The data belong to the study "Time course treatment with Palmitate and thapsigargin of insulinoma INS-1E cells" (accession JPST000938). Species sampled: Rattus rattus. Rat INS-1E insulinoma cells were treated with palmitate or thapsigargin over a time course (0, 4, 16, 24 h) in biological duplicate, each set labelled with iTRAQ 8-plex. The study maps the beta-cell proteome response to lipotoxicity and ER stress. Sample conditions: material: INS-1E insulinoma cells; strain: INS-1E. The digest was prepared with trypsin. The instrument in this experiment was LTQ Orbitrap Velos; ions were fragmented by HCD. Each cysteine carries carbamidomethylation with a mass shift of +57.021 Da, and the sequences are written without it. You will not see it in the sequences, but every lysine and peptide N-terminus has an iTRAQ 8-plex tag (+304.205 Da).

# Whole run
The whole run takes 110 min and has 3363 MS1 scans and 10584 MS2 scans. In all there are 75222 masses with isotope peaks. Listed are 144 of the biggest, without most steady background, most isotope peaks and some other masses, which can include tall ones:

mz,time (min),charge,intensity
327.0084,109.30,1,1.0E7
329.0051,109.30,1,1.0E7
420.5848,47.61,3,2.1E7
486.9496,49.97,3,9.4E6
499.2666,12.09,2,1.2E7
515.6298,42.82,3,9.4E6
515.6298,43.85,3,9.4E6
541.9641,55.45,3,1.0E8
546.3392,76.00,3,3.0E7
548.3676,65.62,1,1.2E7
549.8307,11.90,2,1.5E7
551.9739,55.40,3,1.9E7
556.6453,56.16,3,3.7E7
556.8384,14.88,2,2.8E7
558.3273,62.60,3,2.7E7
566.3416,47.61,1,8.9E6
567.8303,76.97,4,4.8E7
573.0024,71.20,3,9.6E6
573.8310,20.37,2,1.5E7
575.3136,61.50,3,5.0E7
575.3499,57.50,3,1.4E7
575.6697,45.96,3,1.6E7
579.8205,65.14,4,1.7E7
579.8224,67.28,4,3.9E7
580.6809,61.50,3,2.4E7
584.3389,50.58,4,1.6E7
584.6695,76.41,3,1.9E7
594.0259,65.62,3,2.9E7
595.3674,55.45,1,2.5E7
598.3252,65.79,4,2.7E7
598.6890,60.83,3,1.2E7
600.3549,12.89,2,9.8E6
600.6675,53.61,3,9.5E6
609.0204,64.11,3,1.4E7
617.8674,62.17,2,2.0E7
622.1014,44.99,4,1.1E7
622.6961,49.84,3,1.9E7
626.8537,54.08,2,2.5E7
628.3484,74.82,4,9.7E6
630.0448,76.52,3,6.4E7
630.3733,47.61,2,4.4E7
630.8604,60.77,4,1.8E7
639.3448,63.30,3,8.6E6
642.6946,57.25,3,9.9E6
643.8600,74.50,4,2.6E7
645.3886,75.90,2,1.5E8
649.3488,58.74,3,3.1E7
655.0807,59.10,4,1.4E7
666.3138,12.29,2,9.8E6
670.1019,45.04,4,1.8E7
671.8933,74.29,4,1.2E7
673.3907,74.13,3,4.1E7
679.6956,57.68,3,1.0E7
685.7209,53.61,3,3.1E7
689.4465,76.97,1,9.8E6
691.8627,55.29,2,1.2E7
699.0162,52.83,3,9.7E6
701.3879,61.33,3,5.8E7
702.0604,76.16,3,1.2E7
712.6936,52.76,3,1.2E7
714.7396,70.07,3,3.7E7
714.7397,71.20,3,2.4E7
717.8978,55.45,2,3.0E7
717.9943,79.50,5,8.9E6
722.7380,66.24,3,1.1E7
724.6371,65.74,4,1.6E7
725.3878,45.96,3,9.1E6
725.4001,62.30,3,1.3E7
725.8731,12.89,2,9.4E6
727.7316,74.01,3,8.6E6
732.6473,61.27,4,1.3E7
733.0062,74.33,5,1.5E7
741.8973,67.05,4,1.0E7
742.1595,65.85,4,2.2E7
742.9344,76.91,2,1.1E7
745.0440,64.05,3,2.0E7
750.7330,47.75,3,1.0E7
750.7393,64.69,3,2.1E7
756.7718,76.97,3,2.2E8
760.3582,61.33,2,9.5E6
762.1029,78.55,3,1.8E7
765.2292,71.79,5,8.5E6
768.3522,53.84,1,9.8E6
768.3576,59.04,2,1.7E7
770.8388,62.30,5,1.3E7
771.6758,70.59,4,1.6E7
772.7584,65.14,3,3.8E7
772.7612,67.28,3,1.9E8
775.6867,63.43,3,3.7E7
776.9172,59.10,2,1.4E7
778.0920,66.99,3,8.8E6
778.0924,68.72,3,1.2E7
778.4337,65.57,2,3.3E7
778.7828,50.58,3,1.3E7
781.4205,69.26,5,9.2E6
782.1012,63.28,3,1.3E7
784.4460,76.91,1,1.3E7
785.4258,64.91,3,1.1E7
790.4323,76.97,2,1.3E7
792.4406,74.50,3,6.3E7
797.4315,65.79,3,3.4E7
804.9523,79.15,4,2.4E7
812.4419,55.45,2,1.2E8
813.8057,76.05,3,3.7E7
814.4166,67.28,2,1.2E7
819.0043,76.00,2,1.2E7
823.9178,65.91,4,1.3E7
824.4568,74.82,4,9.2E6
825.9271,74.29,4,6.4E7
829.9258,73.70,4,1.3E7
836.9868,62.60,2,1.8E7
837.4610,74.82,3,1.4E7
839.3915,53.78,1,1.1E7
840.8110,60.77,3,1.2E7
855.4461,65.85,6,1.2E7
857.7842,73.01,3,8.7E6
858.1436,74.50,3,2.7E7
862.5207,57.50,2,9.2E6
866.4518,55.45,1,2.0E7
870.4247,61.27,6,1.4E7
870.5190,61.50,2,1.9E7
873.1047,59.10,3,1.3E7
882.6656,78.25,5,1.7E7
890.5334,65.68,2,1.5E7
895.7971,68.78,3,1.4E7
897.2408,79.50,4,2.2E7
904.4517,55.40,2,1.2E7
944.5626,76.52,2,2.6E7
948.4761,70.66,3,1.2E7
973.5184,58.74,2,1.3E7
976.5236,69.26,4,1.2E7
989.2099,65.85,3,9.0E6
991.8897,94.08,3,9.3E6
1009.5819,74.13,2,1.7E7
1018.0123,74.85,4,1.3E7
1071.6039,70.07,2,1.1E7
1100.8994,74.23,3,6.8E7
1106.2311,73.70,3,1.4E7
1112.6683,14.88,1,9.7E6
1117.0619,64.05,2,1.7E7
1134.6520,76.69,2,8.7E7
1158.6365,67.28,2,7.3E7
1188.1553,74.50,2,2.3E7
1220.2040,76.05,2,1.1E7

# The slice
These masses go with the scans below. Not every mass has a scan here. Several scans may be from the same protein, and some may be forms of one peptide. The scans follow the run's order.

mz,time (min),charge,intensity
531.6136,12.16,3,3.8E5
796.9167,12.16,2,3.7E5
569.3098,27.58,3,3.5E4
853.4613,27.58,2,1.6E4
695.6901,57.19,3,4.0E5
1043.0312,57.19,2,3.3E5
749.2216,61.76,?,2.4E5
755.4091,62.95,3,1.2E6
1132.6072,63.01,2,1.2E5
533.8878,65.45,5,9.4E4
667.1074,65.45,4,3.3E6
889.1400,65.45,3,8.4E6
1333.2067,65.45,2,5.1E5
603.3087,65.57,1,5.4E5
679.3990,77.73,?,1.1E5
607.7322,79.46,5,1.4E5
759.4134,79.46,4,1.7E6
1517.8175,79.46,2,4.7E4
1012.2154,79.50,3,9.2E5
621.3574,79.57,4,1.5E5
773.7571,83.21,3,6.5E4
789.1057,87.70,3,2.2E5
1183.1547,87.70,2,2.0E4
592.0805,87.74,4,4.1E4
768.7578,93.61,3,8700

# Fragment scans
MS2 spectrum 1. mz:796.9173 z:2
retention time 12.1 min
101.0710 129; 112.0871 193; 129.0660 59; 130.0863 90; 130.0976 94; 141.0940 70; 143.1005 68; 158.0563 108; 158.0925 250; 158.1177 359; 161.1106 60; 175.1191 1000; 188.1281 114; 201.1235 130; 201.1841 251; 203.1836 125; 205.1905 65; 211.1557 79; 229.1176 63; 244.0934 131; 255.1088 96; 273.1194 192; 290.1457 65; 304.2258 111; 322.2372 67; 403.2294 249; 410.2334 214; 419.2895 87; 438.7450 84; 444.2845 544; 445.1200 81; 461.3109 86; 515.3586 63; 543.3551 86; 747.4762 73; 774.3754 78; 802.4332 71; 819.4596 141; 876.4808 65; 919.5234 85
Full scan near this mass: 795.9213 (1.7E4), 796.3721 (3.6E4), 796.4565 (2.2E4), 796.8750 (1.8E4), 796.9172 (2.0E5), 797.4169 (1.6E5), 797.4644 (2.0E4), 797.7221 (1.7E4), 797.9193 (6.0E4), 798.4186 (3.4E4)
Matched peaks: 175.1191: y1, 290.1457: y2, 403.2294: y3, 774.3754: y7, 461.3109: b1, 819.4596: b5, 876.4808: b6, 438.7450: b6²⁺, 158.0925: y1-NH3, 273.1194: y2-NH3, 543.3551: b2-NH3, 802.4332: b5-NH3, 244.0934: int. DGA, 101.0710: immonium Q, 112.0871: immonium R-NH3
Proposed peptide: RVSGDGAQDLDR - near certain
From: Insulin receptor substrate 2 (Irs2, F1MAL5, Rattus norvegicus)

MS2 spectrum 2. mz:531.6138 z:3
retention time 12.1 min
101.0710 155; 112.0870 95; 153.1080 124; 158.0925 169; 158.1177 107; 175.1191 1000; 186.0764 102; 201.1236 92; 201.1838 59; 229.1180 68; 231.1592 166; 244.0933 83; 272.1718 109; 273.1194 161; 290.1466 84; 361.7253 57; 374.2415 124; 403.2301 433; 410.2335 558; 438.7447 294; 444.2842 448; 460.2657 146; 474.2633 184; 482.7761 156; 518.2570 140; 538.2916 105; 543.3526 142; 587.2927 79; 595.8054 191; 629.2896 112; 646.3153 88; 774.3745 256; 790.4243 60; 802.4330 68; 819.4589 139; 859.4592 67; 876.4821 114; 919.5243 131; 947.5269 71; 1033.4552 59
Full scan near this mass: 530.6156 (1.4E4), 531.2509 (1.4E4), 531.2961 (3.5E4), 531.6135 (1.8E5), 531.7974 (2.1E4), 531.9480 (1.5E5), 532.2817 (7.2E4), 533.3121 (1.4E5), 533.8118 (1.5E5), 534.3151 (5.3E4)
Same neutral mass as scan 1, in a different charge state and at about the same time. Shared peaks include that scan's b5, b6, b6²⁺, y1, y2, y3 and y7.
Matched peaks: 175.1191: y1, 290.1466: y2, 403.2301: y3, 518.2570: y4, 646.3153: y5, 774.3745: y7, 1033.4552: y10, 231.1592: b1²⁺, 819.4589: b5, 410.2335: b5²⁺, 876.4821: b6, 438.7447: b6²⁺, 947.5269: b7, 474.2633: b7²⁺, 538.2916: b8²⁺, 595.8054: b9²⁺, 158.0925: y1-NH3, 273.1194: y2-NH3, 629.2896: y5-NH3, 543.3526: b2-NH3, 802.4330: b5-NH3, 859.4592: b6-NH3, 587.2927: b9-NH3²⁺, 919.5243: a7, 201.1236: int. DL-CO, 229.1180: int. DL, 244.0933: int. QD, 101.0710: immonium Q, 112.0870: immonium R-NH3
Proposed peptide: RVSGDGAQDLDR - near certain
From: Insulin receptor substrate 2 (Irs2, F1MAL5, Rattus norvegicus)

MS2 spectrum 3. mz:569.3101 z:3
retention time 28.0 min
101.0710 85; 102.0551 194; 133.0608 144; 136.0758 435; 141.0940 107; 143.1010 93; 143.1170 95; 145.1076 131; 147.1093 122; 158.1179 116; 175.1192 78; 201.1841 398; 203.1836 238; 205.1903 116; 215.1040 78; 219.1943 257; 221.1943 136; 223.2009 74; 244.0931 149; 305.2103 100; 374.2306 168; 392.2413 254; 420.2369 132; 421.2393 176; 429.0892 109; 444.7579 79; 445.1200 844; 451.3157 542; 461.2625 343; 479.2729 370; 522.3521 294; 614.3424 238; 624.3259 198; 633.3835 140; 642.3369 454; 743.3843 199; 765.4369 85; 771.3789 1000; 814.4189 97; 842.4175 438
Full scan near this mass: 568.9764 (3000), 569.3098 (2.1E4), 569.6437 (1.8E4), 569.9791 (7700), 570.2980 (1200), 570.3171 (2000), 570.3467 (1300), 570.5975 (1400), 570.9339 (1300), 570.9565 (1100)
Matched peaks: 451.3157: y1, 522.3521: y2, 765.4369: y4, 392.2413: b1, 479.2729: b2, 642.3369: b3, 771.3789: b4, 842.4175: b5, 633.3835: y3-NH3, 461.2625: b2-H2O, 624.3259: b3-H2O, 743.3843: a4, 814.4189: a5, 215.1040: int. VD, 244.0931: int. DQ, 101.0710: immonium Q, 102.0551: immonium E, 136.0758: immonium Y, 305.2103: tag ion
Proposed peptide: SSYEAVDQAK - near certain
From: Mitochondrial genome maintenance exonuclease 1 (Mgme1, A6K748, Rattus norvegicus)

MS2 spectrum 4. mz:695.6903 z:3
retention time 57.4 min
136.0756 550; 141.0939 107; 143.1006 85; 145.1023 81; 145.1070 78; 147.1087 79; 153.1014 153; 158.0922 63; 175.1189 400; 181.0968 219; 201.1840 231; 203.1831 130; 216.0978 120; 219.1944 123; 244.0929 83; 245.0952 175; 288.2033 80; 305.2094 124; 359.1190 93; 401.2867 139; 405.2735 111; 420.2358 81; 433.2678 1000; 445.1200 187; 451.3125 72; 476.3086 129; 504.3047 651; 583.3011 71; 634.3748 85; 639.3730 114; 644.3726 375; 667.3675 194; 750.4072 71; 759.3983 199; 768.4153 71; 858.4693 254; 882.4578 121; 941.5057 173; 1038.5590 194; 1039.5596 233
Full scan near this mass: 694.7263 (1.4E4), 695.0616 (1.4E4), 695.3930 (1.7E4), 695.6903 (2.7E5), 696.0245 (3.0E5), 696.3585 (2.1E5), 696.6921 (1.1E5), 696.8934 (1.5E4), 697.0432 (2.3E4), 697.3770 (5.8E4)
Matched peaks: 175.1189: y1, 288.2033: y2, 401.2867: y3, 644.3726: y5, 759.3983: y6, 858.4693: y7, 433.2678: b1, 504.3047: b2, 667.3675: b3, 768.4153: b4, 882.4578: b5, 158.0922: y1-NH3, 941.5057: y8-CH4SO, 1038.5590: y9-CH4SO, 750.4072: b4-H2O, 405.2735: a1, 476.3086: a2, 639.3730: a3, 216.0978: int. TN, 244.0929: int. NE, 245.0952: int. PM(+15.99), 359.1190: int. DNE, 136.0756: immonium Y, 305.2094: tag ion, 1039.5596: y9-CH4SO M+1
Proposed peptide: QAYTNTPM(+15.99)VDNELLR - near certain
From: Zinc finger CCCH type containing 13 (Zc3h13, E9PSN4, Rattus norvegicus)

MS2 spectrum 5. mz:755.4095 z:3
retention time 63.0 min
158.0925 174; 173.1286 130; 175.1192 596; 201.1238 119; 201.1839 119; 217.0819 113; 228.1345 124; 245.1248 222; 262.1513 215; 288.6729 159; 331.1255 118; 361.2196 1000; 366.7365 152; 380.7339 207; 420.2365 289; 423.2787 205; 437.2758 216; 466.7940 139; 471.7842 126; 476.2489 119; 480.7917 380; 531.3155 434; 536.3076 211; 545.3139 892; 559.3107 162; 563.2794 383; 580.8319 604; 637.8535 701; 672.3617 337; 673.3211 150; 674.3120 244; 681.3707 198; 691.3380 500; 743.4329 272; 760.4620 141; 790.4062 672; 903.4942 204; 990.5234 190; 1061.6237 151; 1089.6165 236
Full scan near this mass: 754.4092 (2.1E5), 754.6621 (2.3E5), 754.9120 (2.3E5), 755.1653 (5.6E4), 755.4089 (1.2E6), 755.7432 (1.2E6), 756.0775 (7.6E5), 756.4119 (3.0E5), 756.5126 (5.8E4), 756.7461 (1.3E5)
Matched peaks: 175.1192: y1, 262.1513: y2, 361.2196: y3, 476.2489: y4, 563.2794: y5, 691.3380: y6, 790.4062: y7, 903.4942: y8, 990.5234: y9, 420.2365: b1, 288.6729: b2²⁺, 760.4620: b4, 380.7339: b4²⁺, 437.2758: b5²⁺, 480.7917: b6²⁺, 1089.6165: b7, 545.3139: b7²⁺, 580.8319: b8²⁺, 637.8535: b9²⁺, 681.3707: b10²⁺, 158.0925: y1-NH3, 245.1248: y2-NH3, 673.3211: y6-H2O, 674.3120: y6-NH3, 559.3107: b2-NH3, 743.4329: b4-NH3, 471.7842: b6-H2O²⁺, 536.3076: b7-H2O²⁺, 672.3617: b10-H2O²⁺, 1061.6237: a7, 173.1286: int. LS-CO, 201.1238: int. LS, 217.0819: int. SE, 228.1345: int. VQ, 331.1255: int. QSD
Proposed peptide: DRLALSEANSLVQSDVSR - near certain
From: Uncharacterized protein RGD1309188_predicted (Timm29, A6JNT6, Rattus norvegicus)

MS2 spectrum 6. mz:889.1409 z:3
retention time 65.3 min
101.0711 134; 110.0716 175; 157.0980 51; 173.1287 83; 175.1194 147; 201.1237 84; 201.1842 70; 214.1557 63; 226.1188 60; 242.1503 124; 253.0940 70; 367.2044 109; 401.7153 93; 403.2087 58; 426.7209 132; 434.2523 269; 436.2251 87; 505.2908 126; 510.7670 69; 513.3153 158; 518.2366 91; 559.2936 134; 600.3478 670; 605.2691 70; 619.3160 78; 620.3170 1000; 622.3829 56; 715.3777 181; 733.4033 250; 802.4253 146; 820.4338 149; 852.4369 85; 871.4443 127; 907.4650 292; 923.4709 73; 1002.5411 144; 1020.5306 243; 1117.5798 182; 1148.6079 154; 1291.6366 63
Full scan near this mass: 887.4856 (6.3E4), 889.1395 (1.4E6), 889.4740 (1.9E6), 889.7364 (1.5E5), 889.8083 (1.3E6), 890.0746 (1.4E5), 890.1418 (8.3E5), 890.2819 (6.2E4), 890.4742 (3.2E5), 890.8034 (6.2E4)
Matched peaks: 175.1194: y1, 513.3153: y4, 600.3478: y5, 715.3777: y6, 852.4369: y7, 426.7209: y7²⁺, 923.4709: y8, 510.7670: y9²⁺, 1117.5798: y10, 559.2936: y10²⁺, 1291.6366: y12, 434.2523: b1, 505.2908: b2, 620.3170: b3, 733.4033: b4, 820.4338: b5, 907.4650: b6, 1020.5306: b7, 1148.6079: b8, 802.4253: b5-H2O, 1002.5411: b7-H2O, 173.1287: int. IS-CO, 201.1237: int. IS, 214.1557: int. IQ-CO, 226.1188: int. PQ, 242.1503: int. IQ, 253.0940: int. HD, 403.2087: int. PPAH, 518.2366: int. PPAHD, 605.2691: int. PPAHDS, 101.0711: immonium Q, 110.0716: immonium H
Proposed peptide: EADISSIQILSSPPAHDSPQLR - near certain
From: Protein phosphatase 6, regulatory subunit 1 (Ppp6r1, A0ABK0LTU6, Rattus norvegicus)

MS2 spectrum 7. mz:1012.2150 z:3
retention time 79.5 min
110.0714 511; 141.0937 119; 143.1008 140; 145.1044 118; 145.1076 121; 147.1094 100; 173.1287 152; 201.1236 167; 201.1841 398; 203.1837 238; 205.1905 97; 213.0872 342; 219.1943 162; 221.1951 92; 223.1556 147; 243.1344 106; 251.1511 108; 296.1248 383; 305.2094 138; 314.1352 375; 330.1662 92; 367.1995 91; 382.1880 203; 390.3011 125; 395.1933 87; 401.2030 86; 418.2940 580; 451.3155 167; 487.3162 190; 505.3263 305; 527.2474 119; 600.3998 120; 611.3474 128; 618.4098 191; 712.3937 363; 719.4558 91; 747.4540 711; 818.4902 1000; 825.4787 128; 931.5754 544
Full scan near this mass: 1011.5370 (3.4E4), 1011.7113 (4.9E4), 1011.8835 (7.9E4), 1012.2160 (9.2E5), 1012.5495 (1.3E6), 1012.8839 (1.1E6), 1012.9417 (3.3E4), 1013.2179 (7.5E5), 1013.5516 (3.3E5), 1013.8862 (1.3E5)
Matched peaks: 451.3155: y1, 611.3474: y2, 712.3937: y3, 825.4787: y4, 418.2940: b1, 505.3263: b2, 618.4098: b3, 747.4540: b4, 818.4902: b5, 931.5754: b6, 487.3162: b2-H2O, 600.3998: b3-H2O, 390.3011: a1, 719.4558: a4, 173.1287: int. SL-CO, 201.1236: int. SL, 213.0872: int. PD, 223.1556: int. HI-CO, 243.1344: int. LE, 251.1511: int. HI, 296.1248: int. PDT-H2O, 314.1352: int. PDT, 330.1662: int. SLE, 382.1880: int. PFH, 401.2030: int. SLEA, 527.2474: int. PDTVN, 110.0714: immonium H, 305.2094: tag ion
Proposed peptide: LSLEAIPDTVNLEEPFHITCK - near certain
From: Trafficking protein particle complex subunit 13 (Trappc13, Q5M887, Rattus norvegicus)

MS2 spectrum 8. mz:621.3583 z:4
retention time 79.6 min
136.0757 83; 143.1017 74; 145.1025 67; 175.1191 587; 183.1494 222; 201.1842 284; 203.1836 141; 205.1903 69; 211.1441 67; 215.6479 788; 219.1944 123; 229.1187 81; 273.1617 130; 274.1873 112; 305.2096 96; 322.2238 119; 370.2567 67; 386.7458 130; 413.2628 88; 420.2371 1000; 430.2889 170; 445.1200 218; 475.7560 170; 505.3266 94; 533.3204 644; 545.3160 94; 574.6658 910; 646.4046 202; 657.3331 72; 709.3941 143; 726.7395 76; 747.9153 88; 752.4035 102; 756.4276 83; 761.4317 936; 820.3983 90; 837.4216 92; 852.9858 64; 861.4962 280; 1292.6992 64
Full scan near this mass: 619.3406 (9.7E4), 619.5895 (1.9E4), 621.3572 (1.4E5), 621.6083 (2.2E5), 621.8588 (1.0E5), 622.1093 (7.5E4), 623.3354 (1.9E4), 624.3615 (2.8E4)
Matched peaks: 175.1191: y1, 430.2889: y3, 215.6479: y3²⁺, 545.3160: y4, 273.1617: y4²⁺, 837.4216: y6, 475.7560: y7²⁺, 756.4276: y9²⁺, 861.4962: y11²⁺, 574.6658: y11³⁺, 420.2371: b1, 533.3204: b2, 646.4046: b3, 761.4317: b4, 413.2628: y3-NH3, 657.3331: y5-NH3, 820.3983: y6-NH3, 747.9153: y9-NH3²⁺, 852.9858: y11-NH3²⁺, 505.3266: a2, 183.1494: int. PI-CO, 211.1441: int. PI, 229.1187: int. LD, 136.0757: immonium Y, 305.2096: tag ion
Proposed peptide: DLLDPIKELYEDVRR - near certain
From: RCR-type E3 ubiquitin transferase (Mycbp2, A0A8I6A2N3, Rattus norvegicus)

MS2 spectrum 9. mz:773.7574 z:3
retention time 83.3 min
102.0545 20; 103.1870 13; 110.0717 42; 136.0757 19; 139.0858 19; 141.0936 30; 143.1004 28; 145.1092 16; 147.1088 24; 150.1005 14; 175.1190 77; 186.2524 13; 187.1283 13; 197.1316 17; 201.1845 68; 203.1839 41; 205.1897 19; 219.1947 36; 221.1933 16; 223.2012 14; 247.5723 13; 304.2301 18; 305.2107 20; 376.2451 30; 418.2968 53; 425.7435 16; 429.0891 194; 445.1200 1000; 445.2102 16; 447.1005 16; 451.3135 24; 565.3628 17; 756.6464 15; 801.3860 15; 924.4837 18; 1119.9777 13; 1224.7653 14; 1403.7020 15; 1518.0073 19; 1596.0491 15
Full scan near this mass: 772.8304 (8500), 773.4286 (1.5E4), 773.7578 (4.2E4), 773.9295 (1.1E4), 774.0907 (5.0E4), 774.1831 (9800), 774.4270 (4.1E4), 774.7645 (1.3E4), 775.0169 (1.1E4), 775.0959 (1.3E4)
Matched peaks: no assignments
Proposed peptide: not identified

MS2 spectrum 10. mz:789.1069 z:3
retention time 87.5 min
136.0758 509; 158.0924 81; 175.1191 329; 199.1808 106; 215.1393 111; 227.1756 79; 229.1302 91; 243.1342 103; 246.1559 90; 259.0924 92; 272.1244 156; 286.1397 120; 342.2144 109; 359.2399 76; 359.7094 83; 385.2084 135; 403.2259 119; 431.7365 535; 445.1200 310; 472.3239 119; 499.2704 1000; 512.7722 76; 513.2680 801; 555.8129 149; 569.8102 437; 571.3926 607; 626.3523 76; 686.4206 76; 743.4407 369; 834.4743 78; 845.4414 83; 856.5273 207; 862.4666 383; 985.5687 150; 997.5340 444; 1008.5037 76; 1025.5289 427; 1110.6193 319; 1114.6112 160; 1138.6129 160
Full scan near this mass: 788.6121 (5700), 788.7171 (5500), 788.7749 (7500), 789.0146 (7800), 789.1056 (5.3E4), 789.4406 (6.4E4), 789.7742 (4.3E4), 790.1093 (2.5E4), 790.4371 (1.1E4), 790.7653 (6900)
Matched peaks: 175.1191: y1, 246.1559: y2, 359.2399: y3, 472.3239: y4, 571.3926: y5, 686.4206: y6, 743.4407: y7, 856.5273: y8, 985.5687: y9, 1114.6112: y10, 359.7094: b3²⁺, 403.2259: b4²⁺, 862.4666: b5, 431.7365: b5²⁺, 1025.5289: b6, 513.2680: b6²⁺, 1138.6129: b7, 569.8102: b7²⁺, 626.3523: b8²⁺, 158.0924: y1-NH3, 229.1302: y2-NH3, 342.2144: y3-NH3, 845.4414: b5-NH3, 1008.5037: b6-NH3, 834.4743: a5, 997.5340: a6, 1110.6193: a7, 199.1808: int. LI-CO, 215.1393: int. IE-CO, 227.1756: int. LI, 243.1342: int. IE, 259.0924: int. EE, 272.1244: int. GDV, 286.1397: int. IGD, 385.2084: int. IGDV, 136.0758: immonium Y
Proposed peptide: RQESGYLIEEIGDVLLAR - near certain
From: Rho guanine nucleotide exchange factor 1 (Arhgef1, Q9Z1I6, Rattus norvegicus)

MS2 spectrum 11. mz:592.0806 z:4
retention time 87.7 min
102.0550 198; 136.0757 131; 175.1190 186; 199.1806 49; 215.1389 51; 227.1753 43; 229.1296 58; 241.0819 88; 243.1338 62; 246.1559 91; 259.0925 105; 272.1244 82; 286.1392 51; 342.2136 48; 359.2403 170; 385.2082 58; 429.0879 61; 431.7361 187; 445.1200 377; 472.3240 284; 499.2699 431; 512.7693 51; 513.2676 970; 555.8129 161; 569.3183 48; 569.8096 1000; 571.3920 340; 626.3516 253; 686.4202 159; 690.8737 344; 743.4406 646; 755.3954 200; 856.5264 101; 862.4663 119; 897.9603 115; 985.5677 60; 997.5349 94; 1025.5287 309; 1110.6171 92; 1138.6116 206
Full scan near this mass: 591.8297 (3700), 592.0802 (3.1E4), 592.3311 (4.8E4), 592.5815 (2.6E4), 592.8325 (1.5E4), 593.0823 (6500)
The same neutral mass as scan 10, at another charge and at about the same time. The peaks in common include that scan's y2, y3, y4, y5, y6, y7, y8 and y9.
Matched peaks: 175.1190: y1, 246.1559: y2, 359.2403: y3, 472.3240: y4, 571.3920: y5, 686.4202: y6, 743.4406: y7, 856.5264: y8, 985.5677: y9, 862.4663: b5, 431.7361: b5²⁺, 1025.5287: b6, 513.2676: b6²⁺, 1138.6116: b7, 569.8096: b7²⁺, 626.3516: b8²⁺, 690.8737: b9²⁺, 755.3954: b10²⁺, 897.9603: b13²⁺, 229.1296: y2-NH3, 342.2136: y3-NH3, 997.5349: a6, 1110.6171: a7, 199.1806: int. LI-CO, 215.1389: int. IE-CO, 227.1753: int. LI, 241.0819: int. EE-H2O, 243.1338: int. IE, 259.0925: int. EE, 272.1244: int. GDV, 286.1392: int. IGD, 385.2082: int. IGDV, 102.0550: immonium E, 136.0757: immonium Y
Proposed peptide: RQESGYLIEEIGDVLLAR - near certain
From: Rho guanine nucleotide exchange factor 1 (Arhgef1, Q9Z1I6, Rattus norvegicus)

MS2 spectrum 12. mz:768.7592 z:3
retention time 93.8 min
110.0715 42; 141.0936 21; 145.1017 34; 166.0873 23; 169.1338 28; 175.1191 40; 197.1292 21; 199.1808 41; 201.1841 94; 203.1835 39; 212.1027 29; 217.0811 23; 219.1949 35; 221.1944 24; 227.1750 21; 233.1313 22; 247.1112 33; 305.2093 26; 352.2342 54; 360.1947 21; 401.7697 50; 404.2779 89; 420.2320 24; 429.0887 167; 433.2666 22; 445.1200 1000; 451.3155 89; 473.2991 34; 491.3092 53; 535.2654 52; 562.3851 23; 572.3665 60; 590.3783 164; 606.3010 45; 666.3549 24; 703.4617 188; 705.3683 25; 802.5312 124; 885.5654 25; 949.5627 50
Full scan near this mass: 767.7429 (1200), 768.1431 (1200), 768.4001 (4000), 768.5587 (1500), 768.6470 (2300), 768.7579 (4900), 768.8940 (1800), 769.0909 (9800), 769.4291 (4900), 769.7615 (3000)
Matched peaks: 451.3155: y1, 404.2779: b1, 491.3092: b2, 590.3783: b3, 703.4617: b4, 802.5312: b5, 949.5627: b6, 473.2991: b2-H2O, 572.3665: b3-H2O, 885.5654: b6-CH4SO, 562.3851: a3, 360.1947: int. IVM(+15.99), 305.2093: tag ion
Proposed peptide: VSVIVM(+15.99)LVSEAEM(+15.99)EK - near certain
From: Tyrosine-protein phosphatase non-receptor type 23 (Ptpn23, O88902, Rattus norvegicus)

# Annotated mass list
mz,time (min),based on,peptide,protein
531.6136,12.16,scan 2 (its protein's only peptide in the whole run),RVSGDGAQDLDR,Irs2 (rests on one peptide)
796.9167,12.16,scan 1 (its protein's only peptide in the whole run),RVSGDGAQDLDR,Irs2 (rests on one peptide)
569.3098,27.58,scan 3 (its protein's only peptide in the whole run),SSYEAVDQAK,Mgme1 (rests on one peptide)
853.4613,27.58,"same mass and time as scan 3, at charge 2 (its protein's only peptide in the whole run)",SSYEAVDQAK,Mgme1 (rests on one peptide)
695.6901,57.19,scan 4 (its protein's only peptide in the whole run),QAYTNTPM(+15.99)VDNELLR,Zc3h13 (rests on one peptide)
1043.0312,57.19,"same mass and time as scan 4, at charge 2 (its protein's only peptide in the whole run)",QAYTNTPM(+15.99)VDNELLR,Zc3h13 (rests on one peptide)
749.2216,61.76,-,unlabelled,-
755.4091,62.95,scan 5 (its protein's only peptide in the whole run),DRLALSEANSLVQSDVSR,Timm29 (rests on one peptide)
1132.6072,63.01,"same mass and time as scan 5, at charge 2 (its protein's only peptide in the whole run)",DRLALSEANSLVQSDVSR,Timm29 (rests on one peptide)
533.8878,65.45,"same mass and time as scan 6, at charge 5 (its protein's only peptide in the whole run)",EADISSIQILSSPPAHDSPQLR,Ppp6r1 (rests on one peptide)
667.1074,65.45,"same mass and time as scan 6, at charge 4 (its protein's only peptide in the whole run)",EADISSIQILSSPPAHDSPQLR,Ppp6r1 (rests on one peptide)
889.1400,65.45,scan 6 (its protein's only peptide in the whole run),EADISSIQILSSPPAHDSPQLR,Ppp6r1 (rests on one peptide)
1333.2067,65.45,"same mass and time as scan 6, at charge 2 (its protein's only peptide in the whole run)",EADISSIQILSSPPAHDSPQLR,Ppp6r1 (rests on one peptide)
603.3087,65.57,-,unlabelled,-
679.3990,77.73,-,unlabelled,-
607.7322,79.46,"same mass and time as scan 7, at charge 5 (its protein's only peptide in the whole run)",LSLEAIPDTVNLEEPFHITCK,Trappc13 (rests on one peptide)
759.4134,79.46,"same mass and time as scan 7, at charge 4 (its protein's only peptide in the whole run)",LSLEAIPDTVNLEEPFHITCK,Trappc13 (rests on one peptide)
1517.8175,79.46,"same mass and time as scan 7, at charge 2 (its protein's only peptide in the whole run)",LSLEAIPDTVNLEEPFHITCK,Trappc13 (rests on one peptide)
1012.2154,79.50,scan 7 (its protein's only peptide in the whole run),LSLEAIPDTVNLEEPFHITCK,Trappc13 (rests on one peptide)
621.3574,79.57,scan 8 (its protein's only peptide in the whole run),DLLDPIKELYEDVRR,Mycbp2 (rests on one peptide)
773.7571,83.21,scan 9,unlabelled,-
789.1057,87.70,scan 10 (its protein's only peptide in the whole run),RQESGYLIEEIGDVLLAR,Arhgef1 (rests on one peptide)
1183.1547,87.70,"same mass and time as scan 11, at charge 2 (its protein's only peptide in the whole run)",RQESGYLIEEIGDVLLAR,Arhgef1 (rests on one peptide)
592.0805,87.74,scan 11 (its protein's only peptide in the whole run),RQESGYLIEEIGDVLLAR,Arhgef1 (rests on one peptide)
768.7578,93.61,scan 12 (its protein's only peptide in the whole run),VSVIVM(+15.99)LVSEAEM(+15.99)EK,Ptpn23 (rests on one peptide)